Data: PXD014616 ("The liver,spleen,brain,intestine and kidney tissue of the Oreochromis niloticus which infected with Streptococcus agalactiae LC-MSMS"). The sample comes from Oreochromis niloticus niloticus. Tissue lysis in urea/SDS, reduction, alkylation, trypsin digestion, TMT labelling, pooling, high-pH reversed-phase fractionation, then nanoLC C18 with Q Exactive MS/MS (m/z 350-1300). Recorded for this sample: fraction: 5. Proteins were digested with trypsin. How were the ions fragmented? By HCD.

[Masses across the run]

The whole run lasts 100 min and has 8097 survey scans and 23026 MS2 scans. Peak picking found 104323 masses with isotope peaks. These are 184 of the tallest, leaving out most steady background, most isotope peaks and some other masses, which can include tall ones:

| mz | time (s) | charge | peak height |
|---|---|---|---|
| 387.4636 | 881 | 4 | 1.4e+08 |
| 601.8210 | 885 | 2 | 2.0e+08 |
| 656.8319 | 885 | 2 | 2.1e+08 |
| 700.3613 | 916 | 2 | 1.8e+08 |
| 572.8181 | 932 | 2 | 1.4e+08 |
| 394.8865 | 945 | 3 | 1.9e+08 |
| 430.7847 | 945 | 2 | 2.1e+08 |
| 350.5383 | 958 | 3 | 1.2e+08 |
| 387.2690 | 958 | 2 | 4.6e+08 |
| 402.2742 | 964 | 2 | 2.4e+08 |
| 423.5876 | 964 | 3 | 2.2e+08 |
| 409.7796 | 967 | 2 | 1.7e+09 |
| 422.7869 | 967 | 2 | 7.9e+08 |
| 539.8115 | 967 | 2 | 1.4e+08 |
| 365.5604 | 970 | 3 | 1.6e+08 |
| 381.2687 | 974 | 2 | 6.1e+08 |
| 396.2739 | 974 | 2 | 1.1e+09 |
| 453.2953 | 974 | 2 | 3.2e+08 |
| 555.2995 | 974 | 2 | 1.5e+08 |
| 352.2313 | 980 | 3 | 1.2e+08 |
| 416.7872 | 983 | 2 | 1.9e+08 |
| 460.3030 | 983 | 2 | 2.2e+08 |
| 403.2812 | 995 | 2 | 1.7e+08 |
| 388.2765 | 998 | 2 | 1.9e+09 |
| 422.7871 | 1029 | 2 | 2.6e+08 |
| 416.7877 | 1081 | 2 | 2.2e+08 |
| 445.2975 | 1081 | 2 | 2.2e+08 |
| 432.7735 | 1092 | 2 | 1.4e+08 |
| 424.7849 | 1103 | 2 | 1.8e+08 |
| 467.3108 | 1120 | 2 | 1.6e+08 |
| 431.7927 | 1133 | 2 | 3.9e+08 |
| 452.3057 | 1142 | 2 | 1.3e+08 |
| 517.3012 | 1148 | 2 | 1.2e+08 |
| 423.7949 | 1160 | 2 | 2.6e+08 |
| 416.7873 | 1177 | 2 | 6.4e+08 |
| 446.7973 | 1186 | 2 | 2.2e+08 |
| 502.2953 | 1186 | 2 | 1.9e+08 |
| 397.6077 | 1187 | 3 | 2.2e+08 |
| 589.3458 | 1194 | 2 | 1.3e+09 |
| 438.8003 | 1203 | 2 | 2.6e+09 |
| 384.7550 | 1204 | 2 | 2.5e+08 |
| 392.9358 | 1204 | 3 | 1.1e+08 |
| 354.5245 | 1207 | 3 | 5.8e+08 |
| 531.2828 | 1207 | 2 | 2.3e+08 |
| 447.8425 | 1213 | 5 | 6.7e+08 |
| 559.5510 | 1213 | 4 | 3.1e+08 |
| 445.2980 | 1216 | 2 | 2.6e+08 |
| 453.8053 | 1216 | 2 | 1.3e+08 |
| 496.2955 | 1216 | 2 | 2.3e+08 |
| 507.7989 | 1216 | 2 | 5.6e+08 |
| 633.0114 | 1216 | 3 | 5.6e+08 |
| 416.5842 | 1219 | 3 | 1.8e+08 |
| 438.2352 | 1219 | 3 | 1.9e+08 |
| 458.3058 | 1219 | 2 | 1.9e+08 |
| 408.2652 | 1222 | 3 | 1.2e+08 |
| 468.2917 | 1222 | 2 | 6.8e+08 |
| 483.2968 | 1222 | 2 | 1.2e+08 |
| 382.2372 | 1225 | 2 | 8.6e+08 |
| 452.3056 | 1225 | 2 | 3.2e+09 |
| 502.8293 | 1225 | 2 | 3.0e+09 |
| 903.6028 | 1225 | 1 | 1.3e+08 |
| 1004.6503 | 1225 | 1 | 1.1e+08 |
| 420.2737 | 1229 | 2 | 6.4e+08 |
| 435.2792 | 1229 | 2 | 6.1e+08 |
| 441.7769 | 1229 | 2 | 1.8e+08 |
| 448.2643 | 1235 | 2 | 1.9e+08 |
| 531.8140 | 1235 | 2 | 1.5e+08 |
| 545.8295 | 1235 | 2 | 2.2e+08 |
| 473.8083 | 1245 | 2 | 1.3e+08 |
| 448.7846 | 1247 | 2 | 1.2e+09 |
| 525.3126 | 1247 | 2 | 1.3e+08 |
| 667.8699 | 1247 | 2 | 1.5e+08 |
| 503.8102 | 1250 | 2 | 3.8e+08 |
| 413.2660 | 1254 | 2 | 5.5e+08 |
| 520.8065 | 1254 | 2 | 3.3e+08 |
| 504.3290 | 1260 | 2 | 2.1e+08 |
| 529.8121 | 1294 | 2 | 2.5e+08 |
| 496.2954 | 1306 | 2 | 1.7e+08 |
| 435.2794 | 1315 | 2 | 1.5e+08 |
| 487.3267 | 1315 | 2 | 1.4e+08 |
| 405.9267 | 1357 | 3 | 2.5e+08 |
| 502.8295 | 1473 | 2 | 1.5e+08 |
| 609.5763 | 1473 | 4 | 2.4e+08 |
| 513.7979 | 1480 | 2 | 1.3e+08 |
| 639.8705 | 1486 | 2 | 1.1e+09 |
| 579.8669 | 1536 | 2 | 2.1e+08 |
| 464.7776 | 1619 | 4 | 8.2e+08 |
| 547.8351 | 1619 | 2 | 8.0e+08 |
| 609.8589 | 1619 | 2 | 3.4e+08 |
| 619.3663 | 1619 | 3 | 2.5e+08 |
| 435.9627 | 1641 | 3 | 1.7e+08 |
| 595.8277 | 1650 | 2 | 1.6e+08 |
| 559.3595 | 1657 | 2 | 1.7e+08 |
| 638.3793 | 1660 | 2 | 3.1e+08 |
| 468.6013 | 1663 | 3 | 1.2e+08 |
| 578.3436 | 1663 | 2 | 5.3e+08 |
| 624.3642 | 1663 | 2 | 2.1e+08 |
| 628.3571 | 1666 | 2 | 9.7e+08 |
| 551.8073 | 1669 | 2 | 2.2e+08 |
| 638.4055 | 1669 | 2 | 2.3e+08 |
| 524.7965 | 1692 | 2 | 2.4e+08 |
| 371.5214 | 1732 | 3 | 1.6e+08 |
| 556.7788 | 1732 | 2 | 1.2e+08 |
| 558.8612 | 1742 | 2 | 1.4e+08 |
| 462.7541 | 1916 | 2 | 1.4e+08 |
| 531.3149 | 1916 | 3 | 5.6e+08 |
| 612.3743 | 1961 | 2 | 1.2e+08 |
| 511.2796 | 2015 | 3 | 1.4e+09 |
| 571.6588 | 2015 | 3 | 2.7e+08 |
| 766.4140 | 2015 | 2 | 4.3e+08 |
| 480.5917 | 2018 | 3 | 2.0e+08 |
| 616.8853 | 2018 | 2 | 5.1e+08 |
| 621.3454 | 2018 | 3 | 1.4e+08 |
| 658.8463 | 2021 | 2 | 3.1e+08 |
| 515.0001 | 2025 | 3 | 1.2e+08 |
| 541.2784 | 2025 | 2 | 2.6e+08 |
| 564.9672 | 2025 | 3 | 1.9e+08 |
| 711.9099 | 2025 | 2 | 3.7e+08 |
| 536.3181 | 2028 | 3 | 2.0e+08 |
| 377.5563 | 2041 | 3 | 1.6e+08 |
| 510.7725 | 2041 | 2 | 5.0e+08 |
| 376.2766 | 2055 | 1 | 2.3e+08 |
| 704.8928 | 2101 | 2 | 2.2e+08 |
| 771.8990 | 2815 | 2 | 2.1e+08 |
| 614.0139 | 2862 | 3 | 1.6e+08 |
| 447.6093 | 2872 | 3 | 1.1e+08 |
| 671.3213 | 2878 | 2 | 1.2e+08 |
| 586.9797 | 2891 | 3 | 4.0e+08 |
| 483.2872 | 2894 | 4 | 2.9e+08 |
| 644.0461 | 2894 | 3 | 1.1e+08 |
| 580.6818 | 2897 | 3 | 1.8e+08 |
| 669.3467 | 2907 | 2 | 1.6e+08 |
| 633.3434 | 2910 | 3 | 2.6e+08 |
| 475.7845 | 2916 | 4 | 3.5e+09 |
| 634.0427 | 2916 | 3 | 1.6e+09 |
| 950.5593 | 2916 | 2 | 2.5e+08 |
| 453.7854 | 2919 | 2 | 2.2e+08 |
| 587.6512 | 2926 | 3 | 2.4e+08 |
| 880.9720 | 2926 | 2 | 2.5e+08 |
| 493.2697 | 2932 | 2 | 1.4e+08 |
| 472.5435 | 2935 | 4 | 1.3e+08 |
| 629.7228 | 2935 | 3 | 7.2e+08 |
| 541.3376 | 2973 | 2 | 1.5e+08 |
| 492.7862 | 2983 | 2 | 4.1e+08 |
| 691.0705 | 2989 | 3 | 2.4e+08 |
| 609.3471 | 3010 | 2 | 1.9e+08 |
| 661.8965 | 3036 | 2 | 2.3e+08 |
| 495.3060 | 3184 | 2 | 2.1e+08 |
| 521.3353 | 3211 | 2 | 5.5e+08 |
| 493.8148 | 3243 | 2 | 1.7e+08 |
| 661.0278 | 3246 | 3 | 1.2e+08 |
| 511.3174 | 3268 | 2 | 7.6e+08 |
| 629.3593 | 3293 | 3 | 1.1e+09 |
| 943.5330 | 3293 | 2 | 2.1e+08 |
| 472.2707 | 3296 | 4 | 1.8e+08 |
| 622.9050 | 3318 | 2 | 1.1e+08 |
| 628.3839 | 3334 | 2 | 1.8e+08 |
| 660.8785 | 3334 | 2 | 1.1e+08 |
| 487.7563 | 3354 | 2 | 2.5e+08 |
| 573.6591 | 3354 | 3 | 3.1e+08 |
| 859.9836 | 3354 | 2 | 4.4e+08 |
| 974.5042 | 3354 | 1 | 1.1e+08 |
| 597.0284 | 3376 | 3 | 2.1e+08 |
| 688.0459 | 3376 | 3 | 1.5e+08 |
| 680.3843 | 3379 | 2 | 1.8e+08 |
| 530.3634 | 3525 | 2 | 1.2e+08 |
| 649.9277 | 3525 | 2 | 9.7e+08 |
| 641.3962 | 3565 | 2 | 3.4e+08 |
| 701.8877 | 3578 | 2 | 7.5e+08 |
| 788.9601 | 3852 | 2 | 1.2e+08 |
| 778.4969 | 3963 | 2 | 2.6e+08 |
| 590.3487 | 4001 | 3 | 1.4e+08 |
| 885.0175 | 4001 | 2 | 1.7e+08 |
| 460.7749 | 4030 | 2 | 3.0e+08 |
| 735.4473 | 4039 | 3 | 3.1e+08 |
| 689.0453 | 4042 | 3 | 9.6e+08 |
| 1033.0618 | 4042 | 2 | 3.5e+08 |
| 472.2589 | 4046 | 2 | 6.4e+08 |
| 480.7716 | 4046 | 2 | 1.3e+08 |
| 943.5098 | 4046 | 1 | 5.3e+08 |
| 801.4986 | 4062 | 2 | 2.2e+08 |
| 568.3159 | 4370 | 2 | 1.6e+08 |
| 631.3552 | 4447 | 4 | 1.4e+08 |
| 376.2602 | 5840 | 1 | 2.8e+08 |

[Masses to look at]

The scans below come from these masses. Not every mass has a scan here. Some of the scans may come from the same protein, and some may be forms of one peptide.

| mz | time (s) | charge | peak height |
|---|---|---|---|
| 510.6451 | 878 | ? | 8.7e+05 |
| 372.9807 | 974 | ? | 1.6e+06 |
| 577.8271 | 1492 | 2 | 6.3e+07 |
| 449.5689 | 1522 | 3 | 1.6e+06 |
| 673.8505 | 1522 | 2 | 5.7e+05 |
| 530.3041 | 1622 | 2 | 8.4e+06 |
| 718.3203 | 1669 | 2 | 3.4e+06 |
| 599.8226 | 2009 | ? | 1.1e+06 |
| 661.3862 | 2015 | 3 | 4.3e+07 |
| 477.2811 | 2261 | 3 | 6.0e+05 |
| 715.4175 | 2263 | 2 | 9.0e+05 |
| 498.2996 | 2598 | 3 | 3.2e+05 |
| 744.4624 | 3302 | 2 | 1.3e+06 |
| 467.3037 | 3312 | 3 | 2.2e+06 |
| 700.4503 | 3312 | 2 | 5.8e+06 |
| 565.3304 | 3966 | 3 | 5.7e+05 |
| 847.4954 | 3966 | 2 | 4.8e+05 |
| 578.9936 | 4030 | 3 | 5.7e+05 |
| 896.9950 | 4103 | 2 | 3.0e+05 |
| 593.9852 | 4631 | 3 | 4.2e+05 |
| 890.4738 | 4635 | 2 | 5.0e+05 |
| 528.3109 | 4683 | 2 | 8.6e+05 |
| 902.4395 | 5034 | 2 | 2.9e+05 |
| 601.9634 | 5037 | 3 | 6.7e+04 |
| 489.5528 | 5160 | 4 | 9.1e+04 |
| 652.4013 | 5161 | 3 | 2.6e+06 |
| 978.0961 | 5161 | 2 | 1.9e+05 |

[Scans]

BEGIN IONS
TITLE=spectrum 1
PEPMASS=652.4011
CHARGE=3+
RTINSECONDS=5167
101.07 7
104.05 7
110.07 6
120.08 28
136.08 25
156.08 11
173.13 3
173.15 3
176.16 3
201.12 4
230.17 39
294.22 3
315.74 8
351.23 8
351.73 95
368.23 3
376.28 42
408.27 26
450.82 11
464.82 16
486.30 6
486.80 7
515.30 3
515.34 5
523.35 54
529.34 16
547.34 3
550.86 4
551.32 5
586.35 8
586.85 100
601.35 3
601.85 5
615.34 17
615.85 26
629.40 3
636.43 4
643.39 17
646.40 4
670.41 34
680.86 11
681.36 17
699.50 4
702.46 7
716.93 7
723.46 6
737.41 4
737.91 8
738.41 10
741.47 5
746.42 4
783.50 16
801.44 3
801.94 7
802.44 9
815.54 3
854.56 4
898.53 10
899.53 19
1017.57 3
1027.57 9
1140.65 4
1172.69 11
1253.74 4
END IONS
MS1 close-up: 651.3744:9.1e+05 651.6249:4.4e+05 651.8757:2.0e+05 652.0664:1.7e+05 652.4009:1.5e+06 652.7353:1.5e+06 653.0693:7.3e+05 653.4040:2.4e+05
Best hit: [+229.1629]-K[+229.1629]DIIEDIFFK[+229.1629] - firm
Ions assigned:
ion	m/z
immonium F	120.08
whole tag	230.17
b1^2+	294.22
b2^2+	351.73
y1	376.28
b3^2+	408.27
b4^2+	464.82
y2	523.35
b5^2+	529.34
b6^2+	586.85
b7^2+	643.39
precursor-18^3+	646.40
y3	670.41
b2	702.46
b8^2+	716.93
y4	783.50
b3	815.54
y5	898.53
y6	1027.57
y7	1140.65
b6	1172.69
y8	1253.74

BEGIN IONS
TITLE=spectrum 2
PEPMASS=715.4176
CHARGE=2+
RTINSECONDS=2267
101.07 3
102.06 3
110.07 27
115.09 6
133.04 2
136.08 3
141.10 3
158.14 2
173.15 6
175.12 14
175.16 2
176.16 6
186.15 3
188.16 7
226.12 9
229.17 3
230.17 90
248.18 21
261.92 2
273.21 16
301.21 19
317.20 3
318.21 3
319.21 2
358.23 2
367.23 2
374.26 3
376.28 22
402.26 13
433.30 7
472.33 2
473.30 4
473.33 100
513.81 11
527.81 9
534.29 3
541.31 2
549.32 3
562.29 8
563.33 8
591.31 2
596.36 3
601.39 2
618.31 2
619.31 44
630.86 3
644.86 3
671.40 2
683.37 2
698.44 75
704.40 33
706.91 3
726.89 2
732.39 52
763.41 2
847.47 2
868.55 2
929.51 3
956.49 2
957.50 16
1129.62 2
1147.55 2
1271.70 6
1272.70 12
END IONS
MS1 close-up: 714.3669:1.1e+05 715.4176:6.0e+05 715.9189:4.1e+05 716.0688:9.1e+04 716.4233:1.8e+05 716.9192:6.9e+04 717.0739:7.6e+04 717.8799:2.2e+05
Best hit: [+229.1629]-ATC[+57.0215]GIPQPK[+229.1629] - firm
Ions assigned:
ion	m/z
immonium Q	101.07
immonium C(cam)	133.04
internal-PQ	226.12
whole tag	230.17
a1	273.21
b1	301.21
a2	374.26
y1	376.28
b2	402.26
y2	473.33
a3	534.29
b3	562.29
a4	591.31
y3	601.39
b4	619.31
y4	698.44
a5	704.40
precursor-17^2+	706.91
b5	732.39
y6	868.55
a7	929.51
b7	957.50
y8	1129.62

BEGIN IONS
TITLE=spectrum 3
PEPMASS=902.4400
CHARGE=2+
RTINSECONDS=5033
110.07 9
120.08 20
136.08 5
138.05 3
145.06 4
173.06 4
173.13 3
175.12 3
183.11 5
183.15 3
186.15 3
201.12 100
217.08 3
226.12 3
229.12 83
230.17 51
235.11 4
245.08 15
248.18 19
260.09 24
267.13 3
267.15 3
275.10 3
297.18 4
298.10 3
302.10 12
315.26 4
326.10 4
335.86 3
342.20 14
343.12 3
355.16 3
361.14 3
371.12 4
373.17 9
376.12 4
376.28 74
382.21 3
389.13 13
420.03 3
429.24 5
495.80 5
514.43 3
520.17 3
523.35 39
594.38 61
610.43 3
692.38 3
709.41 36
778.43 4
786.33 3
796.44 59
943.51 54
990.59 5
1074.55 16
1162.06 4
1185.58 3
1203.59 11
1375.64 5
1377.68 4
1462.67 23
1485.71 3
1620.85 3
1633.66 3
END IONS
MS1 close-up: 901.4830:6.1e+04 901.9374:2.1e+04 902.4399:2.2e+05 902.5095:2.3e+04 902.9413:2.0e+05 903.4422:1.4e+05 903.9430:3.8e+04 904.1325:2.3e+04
Best hit: DLISGDEMFSDAFK[+229.1629] - firm
Ions assigned:
ion	m/z
immonium F	120.08
internal-SG	145.06
internal-GD	173.06
a2	201.12
internal-DE-28	217.08
b2	229.12
whole tag	230.17
internal-FS	235.11
internal-DE	245.08
internal-SGD	260.09
internal-GDE	302.10
b3	342.20
internal-ISGD	373.17
internal-DEM	376.12
y1	376.28
internal-SGDE	389.13
b4	429.24
y2	523.35
y3	594.38
y4-17	692.38
y4	709.41
y5-18	778.43
y5	796.44
y6	943.51
y7	1074.55
y8-18	1185.58
y8	1203.59
y10	1375.64
y11	1462.67

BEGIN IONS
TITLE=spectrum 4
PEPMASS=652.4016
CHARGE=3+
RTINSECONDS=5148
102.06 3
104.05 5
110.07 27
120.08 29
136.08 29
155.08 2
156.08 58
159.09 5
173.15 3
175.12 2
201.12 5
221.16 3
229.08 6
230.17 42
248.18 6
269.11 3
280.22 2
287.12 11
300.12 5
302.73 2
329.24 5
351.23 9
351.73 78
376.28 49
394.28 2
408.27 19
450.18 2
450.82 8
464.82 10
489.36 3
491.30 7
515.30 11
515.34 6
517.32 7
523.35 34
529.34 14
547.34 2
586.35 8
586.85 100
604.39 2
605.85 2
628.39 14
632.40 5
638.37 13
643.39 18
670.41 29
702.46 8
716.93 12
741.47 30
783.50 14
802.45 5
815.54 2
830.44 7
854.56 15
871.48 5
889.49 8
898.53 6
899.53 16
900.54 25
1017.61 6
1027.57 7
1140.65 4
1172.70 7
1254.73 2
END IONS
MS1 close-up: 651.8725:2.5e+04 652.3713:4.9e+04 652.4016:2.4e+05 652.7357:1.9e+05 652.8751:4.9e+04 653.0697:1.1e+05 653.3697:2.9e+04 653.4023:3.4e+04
The same precursor as scan 1 and at about the same time. Recurring here: scan 1's b8^2+, y1, y2, y3, y4, y5, y6 and y7.
Best hit: [+229.1629]-K[+229.1629]DIIEDIFFK[+229.1629] - firm
Ions assigned:
ion	m/z
immonium E	102.06
immonium F	120.08
whole tag	230.17
b2^2+	351.73
y1	376.28
b3^2+	408.27
b4^2+	464.82
y2	523.35
b5^2+	529.34
b6^2+	586.85
b7^2+	643.39
y3	670.41
b2	702.46
b8^2+	716.93
y4	783.50
b3	815.54
y5	898.53
y6	1027.57
y7	1140.65
b6	1172.70

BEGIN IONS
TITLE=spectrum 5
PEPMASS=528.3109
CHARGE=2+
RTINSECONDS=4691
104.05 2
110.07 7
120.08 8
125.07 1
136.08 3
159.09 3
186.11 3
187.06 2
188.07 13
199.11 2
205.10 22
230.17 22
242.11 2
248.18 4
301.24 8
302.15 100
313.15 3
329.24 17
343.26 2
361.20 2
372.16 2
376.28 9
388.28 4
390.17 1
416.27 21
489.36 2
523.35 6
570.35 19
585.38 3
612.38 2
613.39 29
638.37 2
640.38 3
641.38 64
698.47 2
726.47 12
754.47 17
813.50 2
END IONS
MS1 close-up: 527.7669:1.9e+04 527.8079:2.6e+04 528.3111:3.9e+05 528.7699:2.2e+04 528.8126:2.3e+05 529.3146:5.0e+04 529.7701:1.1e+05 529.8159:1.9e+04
Best hit: [+229.1629]-VSPGAIPW - firm
Ions assigned:
ion	m/z
immonium W	159.09
y1	205.10
whole tag	230.17
internal-SPG	242.11
a1	301.24
y2	302.15
internal-SPGA	313.15
b1	329.24
a2	388.28
b2	416.27
b4	570.35
a5	613.39
b5	641.38
a6	726.47
b6	754.47

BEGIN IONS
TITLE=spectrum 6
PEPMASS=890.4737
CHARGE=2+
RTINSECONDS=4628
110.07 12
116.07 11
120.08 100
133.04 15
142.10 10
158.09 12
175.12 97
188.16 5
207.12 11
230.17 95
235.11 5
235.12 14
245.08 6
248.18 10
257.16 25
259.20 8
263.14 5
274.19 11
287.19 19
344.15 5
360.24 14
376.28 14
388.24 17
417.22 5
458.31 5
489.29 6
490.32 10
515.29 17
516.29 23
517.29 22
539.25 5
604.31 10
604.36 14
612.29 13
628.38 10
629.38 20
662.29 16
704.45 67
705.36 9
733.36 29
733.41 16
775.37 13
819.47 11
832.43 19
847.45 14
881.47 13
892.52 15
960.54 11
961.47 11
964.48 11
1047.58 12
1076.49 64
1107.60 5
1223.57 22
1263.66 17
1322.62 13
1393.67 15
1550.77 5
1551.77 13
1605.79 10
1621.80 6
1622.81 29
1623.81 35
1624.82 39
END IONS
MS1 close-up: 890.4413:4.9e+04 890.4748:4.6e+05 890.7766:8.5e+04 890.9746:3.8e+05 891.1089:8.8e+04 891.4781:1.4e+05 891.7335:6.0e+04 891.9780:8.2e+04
Best hit: [+229.1629]-GTESEVEDFVAIVR - firm
Ions assigned:
ion	m/z
immonium F	120.08
y1-17	158.09
y1	175.12
whole tag	230.17
internal-ED	245.08
y2-17	257.16
a1	259.20
y2	274.19
b1	287.19
internal-VED	344.15
a2	360.24
b2	388.24
y4	458.31
a3	489.29
y9-18^2+	515.29
b3	517.29
b4	604.31
y6	704.45
a5	705.36
b5	733.36
y7	819.47
b6	832.43
precursor-18^2+	881.47
b7	961.47
y9	1047.58
b8	1076.49
b9	1223.57
y11	1263.66
b10	1322.62
b11	1393.67

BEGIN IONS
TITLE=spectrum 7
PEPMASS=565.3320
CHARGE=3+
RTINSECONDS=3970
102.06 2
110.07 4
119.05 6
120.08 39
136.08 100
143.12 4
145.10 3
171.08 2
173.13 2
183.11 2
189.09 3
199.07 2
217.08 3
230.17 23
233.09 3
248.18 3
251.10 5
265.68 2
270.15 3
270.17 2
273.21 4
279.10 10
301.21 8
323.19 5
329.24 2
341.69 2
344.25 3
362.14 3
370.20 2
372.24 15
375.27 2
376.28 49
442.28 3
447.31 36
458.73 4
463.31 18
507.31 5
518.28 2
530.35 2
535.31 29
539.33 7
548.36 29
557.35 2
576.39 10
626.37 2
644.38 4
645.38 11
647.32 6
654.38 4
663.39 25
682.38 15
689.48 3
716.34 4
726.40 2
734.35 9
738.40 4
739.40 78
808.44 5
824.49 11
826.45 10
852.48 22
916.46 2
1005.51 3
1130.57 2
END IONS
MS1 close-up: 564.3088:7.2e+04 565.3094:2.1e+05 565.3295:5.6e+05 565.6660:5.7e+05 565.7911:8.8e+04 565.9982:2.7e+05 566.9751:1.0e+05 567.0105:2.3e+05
Best hit: [+229.1629]-GGSSESISALLSK[+229.1629] - good
Ions assigned:
ion	m/z
immonium E	102.06
whole tag	230.17
y5-17^2+	372.24
y1	376.28
y2	463.31
b4	518.28
y3	576.39
b5	647.32
y4	689.48
b6-18	716.34
b6	734.35
b8-18	916.46
b9	1005.51

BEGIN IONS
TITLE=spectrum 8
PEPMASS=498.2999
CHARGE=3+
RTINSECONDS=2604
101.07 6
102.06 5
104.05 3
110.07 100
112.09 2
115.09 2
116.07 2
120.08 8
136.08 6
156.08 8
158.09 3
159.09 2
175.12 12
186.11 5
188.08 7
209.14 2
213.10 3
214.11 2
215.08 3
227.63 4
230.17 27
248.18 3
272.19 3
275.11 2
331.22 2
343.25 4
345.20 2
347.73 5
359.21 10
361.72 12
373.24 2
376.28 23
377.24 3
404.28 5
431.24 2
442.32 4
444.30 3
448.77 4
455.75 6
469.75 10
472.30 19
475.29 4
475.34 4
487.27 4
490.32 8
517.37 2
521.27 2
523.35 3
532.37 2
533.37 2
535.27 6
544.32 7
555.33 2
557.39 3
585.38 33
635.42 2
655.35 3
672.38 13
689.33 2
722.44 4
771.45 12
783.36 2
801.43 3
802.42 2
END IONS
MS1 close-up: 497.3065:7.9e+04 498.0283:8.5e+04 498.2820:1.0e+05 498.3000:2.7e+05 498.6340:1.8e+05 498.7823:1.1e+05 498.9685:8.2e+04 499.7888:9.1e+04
Best hit: [+229.1629]-ELLHVQLQQR - firm
Ions assigned:
ion	m/z
immonium Q	101.07
immonium E	102.06
immonium H	110.07
immonium R-17	112.09
y1-17	158.09
y1	175.12
whole tag	230.17
a1	331.22
b1	359.21
b4^2+	361.72
y3	431.24
a2	444.30
b2	472.30
b6^2+	475.29
y4	544.32
a3	557.39
b3	585.38
y5-17	655.35
y5	672.38
b4	722.44
y6	771.45

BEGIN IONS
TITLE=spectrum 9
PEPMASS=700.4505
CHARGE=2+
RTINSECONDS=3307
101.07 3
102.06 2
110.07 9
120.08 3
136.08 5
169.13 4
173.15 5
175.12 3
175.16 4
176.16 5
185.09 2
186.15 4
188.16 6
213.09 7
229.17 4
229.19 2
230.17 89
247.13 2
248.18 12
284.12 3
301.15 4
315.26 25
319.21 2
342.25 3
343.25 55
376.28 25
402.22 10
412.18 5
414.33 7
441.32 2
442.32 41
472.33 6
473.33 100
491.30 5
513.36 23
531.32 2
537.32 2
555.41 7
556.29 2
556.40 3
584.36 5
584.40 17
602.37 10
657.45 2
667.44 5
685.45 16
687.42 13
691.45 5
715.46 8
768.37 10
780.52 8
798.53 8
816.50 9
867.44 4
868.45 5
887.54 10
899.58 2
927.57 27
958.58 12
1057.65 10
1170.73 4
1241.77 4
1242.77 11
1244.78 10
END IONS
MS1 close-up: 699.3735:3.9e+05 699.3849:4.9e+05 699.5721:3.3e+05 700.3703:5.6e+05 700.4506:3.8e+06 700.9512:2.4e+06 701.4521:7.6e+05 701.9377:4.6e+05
Best hit: [+229.1629]-LVAATLEPK[+229.1629] - firm
Ions assigned:
ion	m/z
immonium E	102.06
whole tag	230.17
a1	315.26
b1	343.25
y1	376.28
a2	414.33
b2	442.32
y2	473.33
b3	513.36
a4	556.40
y3-18	584.36
b4	584.40
y3	602.37
a5	657.45
b5-18	667.44
b5	685.45
precursor-18^2+	691.45
y4	715.46
b6-18	780.52
b6	798.53
y5	816.50
y6	887.54
a7	899.58
b7	927.57
y7	958.58
y8	1057.65

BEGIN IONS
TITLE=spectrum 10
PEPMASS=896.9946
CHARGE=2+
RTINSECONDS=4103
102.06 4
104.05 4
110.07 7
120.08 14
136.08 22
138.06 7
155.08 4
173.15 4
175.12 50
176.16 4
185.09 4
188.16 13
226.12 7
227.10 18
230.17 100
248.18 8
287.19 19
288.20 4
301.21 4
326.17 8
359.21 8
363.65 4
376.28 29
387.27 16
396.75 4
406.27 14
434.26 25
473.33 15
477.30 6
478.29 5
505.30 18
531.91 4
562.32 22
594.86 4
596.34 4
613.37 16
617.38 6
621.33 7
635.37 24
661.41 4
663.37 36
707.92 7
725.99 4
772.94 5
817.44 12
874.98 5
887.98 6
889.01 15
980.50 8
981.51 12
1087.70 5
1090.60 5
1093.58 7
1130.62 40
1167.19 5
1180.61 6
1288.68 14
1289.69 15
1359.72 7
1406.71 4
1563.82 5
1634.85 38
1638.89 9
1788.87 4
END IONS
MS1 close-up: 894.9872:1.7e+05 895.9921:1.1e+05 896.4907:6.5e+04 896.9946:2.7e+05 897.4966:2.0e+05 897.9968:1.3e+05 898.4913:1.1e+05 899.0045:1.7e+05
Best hit: [+229.1629]-GFAGTPGYLSPEVLR - firm
Ions assigned:
ion	m/z
immonium E	102.06
immonium F	120.08
immonium Y	136.08
internal-PG	155.08
y1	175.12
internal-SP	185.09
internal-PE	227.10
whole tag	230.17
b1	287.19
y2	288.20
internal-PEV	326.17
y3	387.27
a2	406.27
b2	434.26
a3	477.30
b3	505.30
b4	562.32
y5-17	596.34
y5	613.37
a5	635.37
b5	663.37
b7	817.44
precursor-18^2+	887.98
b8	980.50
b9	1093.58
y10	1130.62
b10	1180.61
y12	1288.68
y12 M+1	1289.69
y13	1359.72
b12	1406.71

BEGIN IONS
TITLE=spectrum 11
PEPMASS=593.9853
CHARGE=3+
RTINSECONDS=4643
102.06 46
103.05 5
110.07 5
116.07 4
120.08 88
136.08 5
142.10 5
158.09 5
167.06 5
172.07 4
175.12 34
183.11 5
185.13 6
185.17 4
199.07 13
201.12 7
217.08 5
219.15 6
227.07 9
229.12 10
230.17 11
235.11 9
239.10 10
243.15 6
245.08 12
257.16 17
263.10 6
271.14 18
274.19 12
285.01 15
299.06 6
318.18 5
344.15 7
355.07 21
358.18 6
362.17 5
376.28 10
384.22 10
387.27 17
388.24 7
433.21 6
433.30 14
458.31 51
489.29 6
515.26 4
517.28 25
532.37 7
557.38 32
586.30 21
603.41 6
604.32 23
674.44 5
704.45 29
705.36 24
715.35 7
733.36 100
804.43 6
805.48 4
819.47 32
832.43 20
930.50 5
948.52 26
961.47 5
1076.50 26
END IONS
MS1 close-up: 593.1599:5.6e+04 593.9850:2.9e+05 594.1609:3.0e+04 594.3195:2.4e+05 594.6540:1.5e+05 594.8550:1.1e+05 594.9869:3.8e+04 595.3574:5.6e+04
The same neutral mass as scan 6, at another charge and at about the same time. Recurring here: that scan's b6, b7, b8, y1, y2, y4, y6 and y7.
Best hit: [+229.1629]-GTESEVEDFVAIVR - firm
Ions assigned:
ion	m/z
immonium E	102.06
immonium F	120.08
y1-17	158.09
y1	175.12
internal-AI	185.13
internal-ES-18	199.07
internal-EV-28	201.12
internal-ES	217.08
internal-ED-18	227.07
internal-EV	229.12
whole tag	230.17
internal-DF-28	235.11
internal-ED	245.08
y2-17	257.16
internal-DF	263.10
y2	274.19
internal-FVA	318.18
internal-VED	344.15
internal-DFV	362.17
y3	387.27
b2	388.24
internal-DFVA	433.21
y4	458.31
a3	489.29
b3	517.28
y5	557.38
b4-18	586.30
b4	604.32
y6	704.45
a5	705.36
b5-18	715.35
b5	733.36
a6	804.43
y7	819.47
b6	832.43
y8-18	930.50
y8	948.52
b7	961.47
b8	1076.50

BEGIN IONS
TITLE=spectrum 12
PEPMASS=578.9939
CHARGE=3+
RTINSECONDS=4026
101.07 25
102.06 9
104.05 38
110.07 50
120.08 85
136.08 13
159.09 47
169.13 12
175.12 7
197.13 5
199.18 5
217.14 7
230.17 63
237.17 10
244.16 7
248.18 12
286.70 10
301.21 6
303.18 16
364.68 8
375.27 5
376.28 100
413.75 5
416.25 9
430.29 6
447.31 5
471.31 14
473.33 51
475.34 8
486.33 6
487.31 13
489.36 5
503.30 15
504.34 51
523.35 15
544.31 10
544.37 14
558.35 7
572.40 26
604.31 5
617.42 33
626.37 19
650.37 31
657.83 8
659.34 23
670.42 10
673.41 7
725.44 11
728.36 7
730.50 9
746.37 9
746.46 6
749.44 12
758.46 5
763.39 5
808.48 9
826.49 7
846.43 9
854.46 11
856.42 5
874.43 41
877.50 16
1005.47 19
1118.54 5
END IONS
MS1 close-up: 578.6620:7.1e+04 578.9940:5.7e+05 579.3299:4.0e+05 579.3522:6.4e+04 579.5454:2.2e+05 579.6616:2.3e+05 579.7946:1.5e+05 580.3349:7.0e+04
Best hit: [+229.1629]-WQDSQMLLQK[+229.1629] - firm
Ions assigned:
ion	m/z
immonium Q	101.07
immonium M	104.05
immonium W	159.09
whole tag	230.17
y2-17^2+	244.16
y1	376.28
b1	416.25
y2-18	486.33
y2-17	487.31
y2	504.34
b2	544.31
y3	617.42
b3	659.34
b4-18	728.36
y4	730.50
b4	746.37
a5	846.43
b5-18	856.42
b5	874.43
b6	1005.47
b7	1118.54

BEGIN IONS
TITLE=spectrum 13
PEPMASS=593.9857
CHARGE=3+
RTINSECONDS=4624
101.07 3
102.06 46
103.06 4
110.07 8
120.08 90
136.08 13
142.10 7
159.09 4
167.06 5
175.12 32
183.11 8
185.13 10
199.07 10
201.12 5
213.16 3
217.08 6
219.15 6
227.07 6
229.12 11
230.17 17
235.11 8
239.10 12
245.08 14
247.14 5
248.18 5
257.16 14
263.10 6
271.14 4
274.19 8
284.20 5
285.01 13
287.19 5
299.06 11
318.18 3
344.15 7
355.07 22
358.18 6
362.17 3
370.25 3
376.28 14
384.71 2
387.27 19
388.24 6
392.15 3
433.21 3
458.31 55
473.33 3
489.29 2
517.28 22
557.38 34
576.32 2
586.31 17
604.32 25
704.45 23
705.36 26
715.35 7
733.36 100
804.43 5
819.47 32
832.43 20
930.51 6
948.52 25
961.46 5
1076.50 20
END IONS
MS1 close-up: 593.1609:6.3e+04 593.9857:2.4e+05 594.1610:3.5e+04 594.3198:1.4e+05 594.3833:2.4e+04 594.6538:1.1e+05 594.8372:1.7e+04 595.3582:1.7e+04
Same precursor as scan 11 and at about the same time. The peaks in common include that scan's y1, y2, y3, y4, y5, y6, y7 and y8.
Best hit: [+229.1629]-GTESEVEDFVAIVR - firm
Ions assigned:
ion	m/z
immonium E	102.06
immonium F	120.08
y1	175.12
internal-AI	185.13
internal-ES-18	199.07
internal-EV-28	201.12
internal-IV	213.16
internal-ES	217.08
internal-FV-28	219.15
internal-ED-18	227.07
internal-EV	229.12
whole tag	230.17
internal-DF-28	235.11
internal-ED	245.08
internal-FV	247.14
y2-17	257.16
internal-DF	263.10
y2	274.19
internal-VAI	284.20
b1	287.19
internal-FVA	318.18
internal-VED	344.15
internal-DFV	362.17
y3-17	370.25
y3	387.27
b2	388.24
internal-EDF	392.15
internal-DFVA	433.21
y4	458.31
a3	489.29
b3	517.28
y5	557.38
a4	576.32
b4-18	586.31
b4	604.32
y6	704.45
a5	705.36
b5-18	715.35
b5	733.36
a6	804.43
y7	819.47
b6	832.43
y8-18	930.51
y8	948.52
b7	961.46
b8	1076.50

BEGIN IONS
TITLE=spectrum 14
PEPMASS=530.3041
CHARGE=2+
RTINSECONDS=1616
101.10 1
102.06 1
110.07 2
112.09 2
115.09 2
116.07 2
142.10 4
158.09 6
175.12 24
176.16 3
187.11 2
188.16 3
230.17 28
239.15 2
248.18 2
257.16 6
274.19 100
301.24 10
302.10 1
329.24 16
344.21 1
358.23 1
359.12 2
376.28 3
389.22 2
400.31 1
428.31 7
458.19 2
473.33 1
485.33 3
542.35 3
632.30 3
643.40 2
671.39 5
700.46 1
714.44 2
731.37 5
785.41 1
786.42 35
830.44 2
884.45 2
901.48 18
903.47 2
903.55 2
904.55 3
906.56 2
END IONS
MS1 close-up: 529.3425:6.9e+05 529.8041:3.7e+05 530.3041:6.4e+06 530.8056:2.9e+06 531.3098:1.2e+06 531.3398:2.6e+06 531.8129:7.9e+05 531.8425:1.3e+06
Best hit: [+229.1629]-VVGGEDVR - firm
Ions assigned:
ion	m/z
immonium E	102.06
immonium R-17	112.09
y1-17	158.09
y1	175.12
whole tag	230.17
y2-17	257.16
y2	274.19
a1	301.24
internal-GED	302.10
b1	329.24
internal-GGED	359.12
y3	389.22
a2	400.31
b2	428.31
b3	485.33
b4	542.35
y6	632.30
a5	643.40
b5	671.39
y7	731.37
b6	786.42

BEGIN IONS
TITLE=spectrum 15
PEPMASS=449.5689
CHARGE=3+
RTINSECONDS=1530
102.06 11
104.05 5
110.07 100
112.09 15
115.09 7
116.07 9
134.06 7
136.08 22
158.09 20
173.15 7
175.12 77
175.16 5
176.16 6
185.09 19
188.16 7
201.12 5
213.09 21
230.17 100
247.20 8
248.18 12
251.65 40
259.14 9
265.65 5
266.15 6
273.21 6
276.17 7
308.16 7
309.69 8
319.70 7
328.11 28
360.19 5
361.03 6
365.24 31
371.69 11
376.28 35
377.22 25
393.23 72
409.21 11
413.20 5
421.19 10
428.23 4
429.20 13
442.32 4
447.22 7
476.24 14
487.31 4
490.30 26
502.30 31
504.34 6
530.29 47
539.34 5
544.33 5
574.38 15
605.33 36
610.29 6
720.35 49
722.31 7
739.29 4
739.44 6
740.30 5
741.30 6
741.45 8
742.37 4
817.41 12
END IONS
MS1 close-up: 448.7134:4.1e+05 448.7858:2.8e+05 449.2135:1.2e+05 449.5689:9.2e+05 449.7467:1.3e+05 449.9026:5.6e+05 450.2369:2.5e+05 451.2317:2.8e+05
Best hit: [+229.1629]-YHPDDITTR - firm
Ions assigned:
ion	m/z
immonium H	110.07
immonium R-17	112.09
immonium Y	136.08
y1-17	158.09
y1	175.12
internal-PD-28	185.09
internal-PD	213.09
whole tag	230.17
y2-17	259.14
b2^2+	265.65
y2	276.17
internal-PDD	328.11
y3-17	360.19
a1	365.24
b4^2+	371.69
y3	377.22
b1	393.23
y7^2+	409.21
b5^2+	429.20
y4	490.30
a2	502.30
b2	530.29
y5	605.33
y6	720.35
y7	817.41

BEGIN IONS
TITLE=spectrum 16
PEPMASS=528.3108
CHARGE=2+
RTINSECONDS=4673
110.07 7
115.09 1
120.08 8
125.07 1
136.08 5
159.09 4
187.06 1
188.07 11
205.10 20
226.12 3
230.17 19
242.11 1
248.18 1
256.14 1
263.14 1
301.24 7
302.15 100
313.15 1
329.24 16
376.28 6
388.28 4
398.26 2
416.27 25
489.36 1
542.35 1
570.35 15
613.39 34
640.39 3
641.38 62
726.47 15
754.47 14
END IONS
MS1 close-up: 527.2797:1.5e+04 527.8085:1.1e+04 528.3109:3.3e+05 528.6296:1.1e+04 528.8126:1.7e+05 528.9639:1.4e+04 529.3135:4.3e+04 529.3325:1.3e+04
Same precursor as scan 5 and at about the same time. The peaks in common include that scan's b1, b2, b4, b5, b6, y1 and y2.
Best hit: [+229.1629]-VSPGAIPW - firm
Ions assigned:
ion	m/z
immonium W	159.09
y1	205.10
internal-PGA	226.12
whole tag	230.17
internal-SPG	242.11
a1	301.24
y2	302.15
internal-SPGA	313.15
b1	329.24
a2	388.28
b2-18	398.26
b2	416.27
a4	542.35
b4	570.35
a5	613.39
b5	641.38
a6	726.47
b6	754.47

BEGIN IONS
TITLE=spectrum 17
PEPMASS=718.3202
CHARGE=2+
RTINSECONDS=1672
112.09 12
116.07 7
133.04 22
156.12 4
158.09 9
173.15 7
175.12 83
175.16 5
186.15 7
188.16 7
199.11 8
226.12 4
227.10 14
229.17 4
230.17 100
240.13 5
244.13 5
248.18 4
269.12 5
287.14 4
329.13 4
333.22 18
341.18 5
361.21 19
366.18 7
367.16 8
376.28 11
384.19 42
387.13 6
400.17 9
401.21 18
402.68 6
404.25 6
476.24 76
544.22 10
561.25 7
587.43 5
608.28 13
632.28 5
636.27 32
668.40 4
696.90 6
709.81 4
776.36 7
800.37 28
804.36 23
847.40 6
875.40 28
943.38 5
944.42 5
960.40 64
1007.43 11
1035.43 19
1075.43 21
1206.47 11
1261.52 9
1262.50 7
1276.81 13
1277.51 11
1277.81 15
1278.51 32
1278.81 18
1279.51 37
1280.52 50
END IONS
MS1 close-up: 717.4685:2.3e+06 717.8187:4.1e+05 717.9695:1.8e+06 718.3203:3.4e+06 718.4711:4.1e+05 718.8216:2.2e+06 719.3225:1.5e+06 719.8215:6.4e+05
Best hit: [+229.1629]-MDC[+57.0215]PAAC[+57.0215]PER - firm
Ions assigned:
ion	m/z
immonium R-17	112.09
immonium C(cam)	133.04
y1-17	158.09
y1	175.12
internal-PE-28	199.11
internal-PE	227.10
whole tag	230.17
internal-PAA	240.13
y2-17	287.14
internal-C[+57.0215]PA	329.13
a1	333.22
b1	361.21
y3-17	384.19
internal-C[+57.0215]PE	387.13
internal-C[+57.0215]PAA	400.17
y3	401.21
b2	476.24
y4-17	544.22
y4	561.25
a3	608.28
y5	632.28
b3	636.27
precursor-17^2+	709.81
a5	776.36
y7	800.37
b5	804.36
a6	847.40
b6	875.40
y8-17	943.38
y8	960.40
a7	1007.43
b7	1035.43
y9	1075.43
b9	1261.52

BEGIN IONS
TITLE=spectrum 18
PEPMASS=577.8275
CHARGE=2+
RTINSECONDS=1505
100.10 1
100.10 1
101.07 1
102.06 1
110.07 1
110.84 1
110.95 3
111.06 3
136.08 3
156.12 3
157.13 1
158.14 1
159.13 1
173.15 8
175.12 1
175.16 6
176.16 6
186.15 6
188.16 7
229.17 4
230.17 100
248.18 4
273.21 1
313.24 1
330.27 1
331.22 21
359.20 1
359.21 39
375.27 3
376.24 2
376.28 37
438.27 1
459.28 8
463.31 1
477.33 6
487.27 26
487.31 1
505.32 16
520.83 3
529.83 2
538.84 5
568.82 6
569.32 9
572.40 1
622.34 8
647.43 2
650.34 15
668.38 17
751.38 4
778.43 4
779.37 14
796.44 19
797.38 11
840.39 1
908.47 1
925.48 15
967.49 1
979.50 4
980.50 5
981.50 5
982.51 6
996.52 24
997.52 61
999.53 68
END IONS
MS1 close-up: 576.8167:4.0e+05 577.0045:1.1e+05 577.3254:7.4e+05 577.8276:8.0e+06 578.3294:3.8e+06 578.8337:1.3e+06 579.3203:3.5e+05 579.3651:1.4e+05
Best hit: unidentified

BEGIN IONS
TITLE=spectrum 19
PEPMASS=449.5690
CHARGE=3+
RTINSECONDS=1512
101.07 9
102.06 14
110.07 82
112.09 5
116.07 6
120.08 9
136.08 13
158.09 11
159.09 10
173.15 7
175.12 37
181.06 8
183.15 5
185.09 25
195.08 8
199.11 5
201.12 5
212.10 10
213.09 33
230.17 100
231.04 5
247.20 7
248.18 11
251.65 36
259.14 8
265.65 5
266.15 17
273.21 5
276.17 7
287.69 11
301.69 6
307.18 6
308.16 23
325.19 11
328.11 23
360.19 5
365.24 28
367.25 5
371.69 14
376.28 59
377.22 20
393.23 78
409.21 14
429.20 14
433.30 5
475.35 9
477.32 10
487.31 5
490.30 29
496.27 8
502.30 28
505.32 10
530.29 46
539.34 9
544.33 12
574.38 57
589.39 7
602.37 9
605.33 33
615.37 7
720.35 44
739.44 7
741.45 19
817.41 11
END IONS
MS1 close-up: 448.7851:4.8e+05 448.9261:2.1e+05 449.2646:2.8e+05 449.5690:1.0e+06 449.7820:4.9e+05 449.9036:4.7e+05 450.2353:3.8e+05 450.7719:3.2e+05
Same precursor as scan 15 and at about the same time. The peaks in common include scan 15's y1, y2, y3, y4, y5, y6, y7 and y7^2+.
Best hit: [+229.1629]-YHPDDITTR - firm
Ions assigned:
ion	m/z
immonium H	110.07
immonium R-17	112.09
immonium Y	136.08
y1-17	158.09
y1	175.12
internal-PD-28	185.09
internal-PD	213.09
whole tag	230.17
y2-17	259.14
b2^2+	265.65
y2	276.17
internal-PDD	328.11
y3-17	360.19
a1	365.24
b4^2+	371.69
y3	377.22
b1	393.23
y7^2+	409.21
b5^2+	429.20
y4	490.30
a2	502.30
b2	530.29
y5	605.33
y6	720.35
y7	817.41

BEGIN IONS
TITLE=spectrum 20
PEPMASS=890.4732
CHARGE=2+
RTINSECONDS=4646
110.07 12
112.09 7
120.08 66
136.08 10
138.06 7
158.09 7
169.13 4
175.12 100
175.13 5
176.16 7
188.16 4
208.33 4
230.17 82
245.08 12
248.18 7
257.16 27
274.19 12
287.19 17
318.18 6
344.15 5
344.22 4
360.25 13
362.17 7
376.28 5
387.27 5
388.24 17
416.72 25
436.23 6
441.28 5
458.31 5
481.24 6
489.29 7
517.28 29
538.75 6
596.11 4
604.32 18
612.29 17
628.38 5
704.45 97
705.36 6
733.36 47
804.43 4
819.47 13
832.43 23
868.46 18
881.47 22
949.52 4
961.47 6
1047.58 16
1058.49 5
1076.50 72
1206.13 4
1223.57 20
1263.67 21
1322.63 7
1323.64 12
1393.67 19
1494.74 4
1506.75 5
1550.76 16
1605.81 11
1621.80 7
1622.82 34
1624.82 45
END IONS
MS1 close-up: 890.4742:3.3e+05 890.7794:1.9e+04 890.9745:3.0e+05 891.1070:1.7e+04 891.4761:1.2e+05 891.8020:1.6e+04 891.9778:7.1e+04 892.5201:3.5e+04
The same precursor as scan 6 and at about the same time. Recurring here: that scan's b11, y1, y2, y4, y6, y7, y9 and y11.
Best hit: [+229.1629]-GTESEVEDFVAIVR - firm
Ions assigned:
ion	m/z
immonium R-17	112.09
immonium F	120.08
y1-17	158.09
y1	175.12
whole tag	230.17
internal-ED	245.08
y2-17	257.16
y2	274.19
b1	287.19
internal-FVA	318.18
internal-VED	344.15
a2	360.25
internal-DFV	362.17
y3	387.27
b2	388.24
y4-17	441.28
y4	458.31
a3	489.29
b3	517.28
b4	604.32
y6	704.45
a5	705.36
b5	733.36
a6	804.43
y7	819.47
b6	832.43
precursor-18^2+	881.47
b7	961.47
y9	1047.58
b8-18	1058.49
b8	1076.50
b9	1223.57
y11	1263.67
b10	1322.63
b11	1393.67
b12	1506.75

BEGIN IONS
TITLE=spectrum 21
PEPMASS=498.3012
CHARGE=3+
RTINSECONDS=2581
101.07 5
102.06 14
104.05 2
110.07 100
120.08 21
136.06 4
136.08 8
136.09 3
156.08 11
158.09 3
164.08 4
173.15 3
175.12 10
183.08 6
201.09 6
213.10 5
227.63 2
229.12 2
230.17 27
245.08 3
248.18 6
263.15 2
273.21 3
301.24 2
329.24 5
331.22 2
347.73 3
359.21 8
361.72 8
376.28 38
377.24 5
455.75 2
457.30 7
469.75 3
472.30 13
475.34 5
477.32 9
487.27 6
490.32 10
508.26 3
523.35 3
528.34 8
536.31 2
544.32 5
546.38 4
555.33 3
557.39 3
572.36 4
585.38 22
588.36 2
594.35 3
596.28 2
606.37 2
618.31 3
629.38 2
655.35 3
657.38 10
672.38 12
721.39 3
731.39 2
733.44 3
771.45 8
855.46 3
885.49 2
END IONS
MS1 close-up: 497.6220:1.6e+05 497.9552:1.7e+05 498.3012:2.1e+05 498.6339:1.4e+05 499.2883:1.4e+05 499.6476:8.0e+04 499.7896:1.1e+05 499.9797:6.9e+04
Same precursor as scan 8 and at about the same time. The peaks in common include scan 8's b1, b2, b3, b4^2+, y1, y4, y5 and y6.
Best hit: [+229.1629]-ELLHVQLQQR - firm
Ions assigned:
ion	m/z
immonium Q	101.07
immonium E	102.06
immonium H	110.07
y1-17	158.09
y1	175.12
whole tag	230.17
a1	331.22
b1	359.21
b4^2+	361.72
b2	472.30
y4	544.32
a3	557.39
b3	585.38
y5-17	655.35
y5	672.38
y6	771.45
Apparently also in the isolation window: [+229.1629]-VQAELDETK[+229.1629], 3+, precursor 497.62. Ions: y1 376.28, b2 457.30, y2 477.32, b3 528.34, y3 606.37, b4 657.38, y4 721.39, b6 885.49

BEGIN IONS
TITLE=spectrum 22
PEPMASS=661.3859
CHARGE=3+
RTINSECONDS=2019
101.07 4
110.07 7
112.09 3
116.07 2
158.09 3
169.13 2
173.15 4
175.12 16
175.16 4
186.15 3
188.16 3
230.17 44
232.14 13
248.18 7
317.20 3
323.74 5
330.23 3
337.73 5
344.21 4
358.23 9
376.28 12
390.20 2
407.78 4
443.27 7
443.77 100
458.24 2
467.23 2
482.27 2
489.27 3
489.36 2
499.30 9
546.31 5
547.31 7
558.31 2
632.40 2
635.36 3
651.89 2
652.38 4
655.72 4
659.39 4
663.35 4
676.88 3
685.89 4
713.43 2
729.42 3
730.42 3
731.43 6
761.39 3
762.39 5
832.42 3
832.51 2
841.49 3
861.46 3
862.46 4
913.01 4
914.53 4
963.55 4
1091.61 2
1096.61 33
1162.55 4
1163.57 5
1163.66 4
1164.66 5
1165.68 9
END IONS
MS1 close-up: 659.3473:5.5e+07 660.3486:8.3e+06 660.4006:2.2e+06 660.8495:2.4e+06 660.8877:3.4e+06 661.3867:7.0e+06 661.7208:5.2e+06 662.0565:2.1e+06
Best hit: [+229.1629]-SK[+229.1629]PDPGTQTIPVQR - firm
Ions assigned:
ion	m/z
immonium Q	101.07
immonium R-17	112.09
y1-17	158.09
y1	175.12
whole tag	230.17
b1	317.20
b2^2+	337.73
b4^2+	443.77
y4-17	482.27
y4	499.30
b8^2+	635.36
b9-18^2+	676.88
b9^2+	685.89
y6	713.43
y7	841.49
y10	1096.61

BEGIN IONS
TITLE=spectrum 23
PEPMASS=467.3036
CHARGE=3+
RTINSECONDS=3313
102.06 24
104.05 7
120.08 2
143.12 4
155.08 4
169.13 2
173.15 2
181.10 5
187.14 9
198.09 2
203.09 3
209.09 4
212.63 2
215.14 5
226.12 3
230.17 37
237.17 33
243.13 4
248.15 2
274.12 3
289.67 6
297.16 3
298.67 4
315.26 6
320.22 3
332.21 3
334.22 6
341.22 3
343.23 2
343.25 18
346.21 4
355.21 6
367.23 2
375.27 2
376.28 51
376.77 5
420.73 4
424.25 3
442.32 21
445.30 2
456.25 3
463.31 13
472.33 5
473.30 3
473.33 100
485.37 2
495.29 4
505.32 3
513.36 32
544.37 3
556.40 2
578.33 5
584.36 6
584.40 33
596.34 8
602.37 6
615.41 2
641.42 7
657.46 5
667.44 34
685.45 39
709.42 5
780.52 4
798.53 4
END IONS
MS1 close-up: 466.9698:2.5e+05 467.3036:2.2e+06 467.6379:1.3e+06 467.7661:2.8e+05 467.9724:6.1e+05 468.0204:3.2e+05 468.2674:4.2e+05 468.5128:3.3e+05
The same neutral mass as scan 9, at another charge and at about the same time. Shared peaks include that scan's b2, b3, b4, b5, b6, y1, y2 and y3.
Best hit: [+229.1629]-LVAATLEPK[+229.1629] - firm
Ions assigned:
ion	m/z
immonium E	102.06
internal-TL-28	187.14
internal-TL	215.14
whole tag	230.17
y2^2+	237.17
internal-LE	243.13
a1	315.26
b1	343.25
y1	376.28
b2	442.32
y2	473.33
a3	485.37
b3	513.36
a4	556.40
y3-18	584.36
b4	584.40
y3	602.37
a5	657.46
b5-18	667.44
b5	685.45
b6-18	780.52
b6	798.53

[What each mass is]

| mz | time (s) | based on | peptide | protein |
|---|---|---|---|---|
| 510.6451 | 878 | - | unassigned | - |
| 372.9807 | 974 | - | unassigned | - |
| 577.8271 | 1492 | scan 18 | unassigned | - |
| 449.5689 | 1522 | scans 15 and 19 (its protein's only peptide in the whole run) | [+229.1629]-YHPDDITTR | SRRT (rests on one peptide) |
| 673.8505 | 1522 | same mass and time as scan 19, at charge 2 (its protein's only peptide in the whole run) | [+229.1629]-YHPDDITTR | SRRT (rests on one peptide) |
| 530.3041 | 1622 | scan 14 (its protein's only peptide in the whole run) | [+229.1629]-VVGGEDVR | ela2 (rests on one peptide) |
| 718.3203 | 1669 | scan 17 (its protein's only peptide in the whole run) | [+229.1629]-MDC[+57.0215]PAAC[+57.0215]PER | ZAP70 (rests on one peptide) |
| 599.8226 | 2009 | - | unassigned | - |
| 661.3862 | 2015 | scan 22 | [+229.1629]-SK[+229.1629]PDPGTQTIPVQR | habp2 |
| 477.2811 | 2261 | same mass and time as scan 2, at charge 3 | [+229.1629]-ATC[+57.0215]GIPQPK[+229.1629] | habp2 |
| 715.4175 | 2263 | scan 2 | [+229.1629]-ATC[+57.0215]GIPQPK[+229.1629] | habp2 |
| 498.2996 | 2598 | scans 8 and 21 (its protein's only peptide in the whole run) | [+229.1629]-ELLHVQLQQR | syne3 (rests on one peptide) |
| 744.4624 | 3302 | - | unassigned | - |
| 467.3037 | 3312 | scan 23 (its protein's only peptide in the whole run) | [+229.1629]-LVAATLEPK[+229.1629] | tm9sf5 (rests on one peptide) |
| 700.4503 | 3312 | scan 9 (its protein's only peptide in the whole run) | [+229.1629]-LVAATLEPK[+229.1629] | tm9sf5 (rests on one peptide) |
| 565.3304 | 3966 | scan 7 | [+229.1629]-GGSSESISALLSK[+229.1629] | Complement component C8 beta chain (H2EP76) |
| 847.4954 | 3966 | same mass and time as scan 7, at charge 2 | [+229.1629]-GGSSESISALLSK[+229.1629] | Complement component C8 beta chain (H2EP76) |
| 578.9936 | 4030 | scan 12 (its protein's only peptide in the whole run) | [+229.1629]-WQDSQMLLQK[+229.1629] | SNX2 (rests on one peptide) |
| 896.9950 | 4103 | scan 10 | [+229.1629]-GFAGTPGYLSPEVLR | calcium/calmodulin-dependent protein kinase (I3KFR0) |
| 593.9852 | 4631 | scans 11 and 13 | [+229.1629]-GTESEVEDFVAIVR | Complement component C8 beta chain (H2EP76) |
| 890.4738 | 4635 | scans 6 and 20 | [+229.1629]-GTESEVEDFVAIVR | Complement component C8 beta chain (H2EP76) |
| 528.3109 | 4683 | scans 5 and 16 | [+229.1629]-VSPGAIPW | habp2 |
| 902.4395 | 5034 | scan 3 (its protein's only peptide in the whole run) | DLISGDEMFSDAFK[+229.1629] | TPT1 (rests on one peptide) |
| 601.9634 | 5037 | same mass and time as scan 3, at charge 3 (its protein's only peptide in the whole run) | DLISGDEMFSDAFK[+229.1629] | TPT1 (rests on one peptide) |
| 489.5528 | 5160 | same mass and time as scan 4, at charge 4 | [+229.1629]-K[+229.1629]DIIEDIFFK[+229.1629] | habp2 |
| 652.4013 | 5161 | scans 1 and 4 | [+229.1629]-K[+229.1629]DIIEDIFFK[+229.1629] | habp2 |
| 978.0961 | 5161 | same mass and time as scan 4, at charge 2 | [+229.1629]-K[+229.1629]DIIEDIFFK[+229.1629] | habp2 |

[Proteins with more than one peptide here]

- Scans 1, 2, 4, 5, 16 and 22: 4 peptides of trypsin (habp2, A0A669DNA3). These scans cover residues 149-158, 487-495, 507-514 and 566-579 of its 746 residues.
- Scans 6, 7, 11, 13 and 20: 2 peptides of Complement component C8 beta chain (H2EP76). These scans cover residues 411-437 of its 588 residues.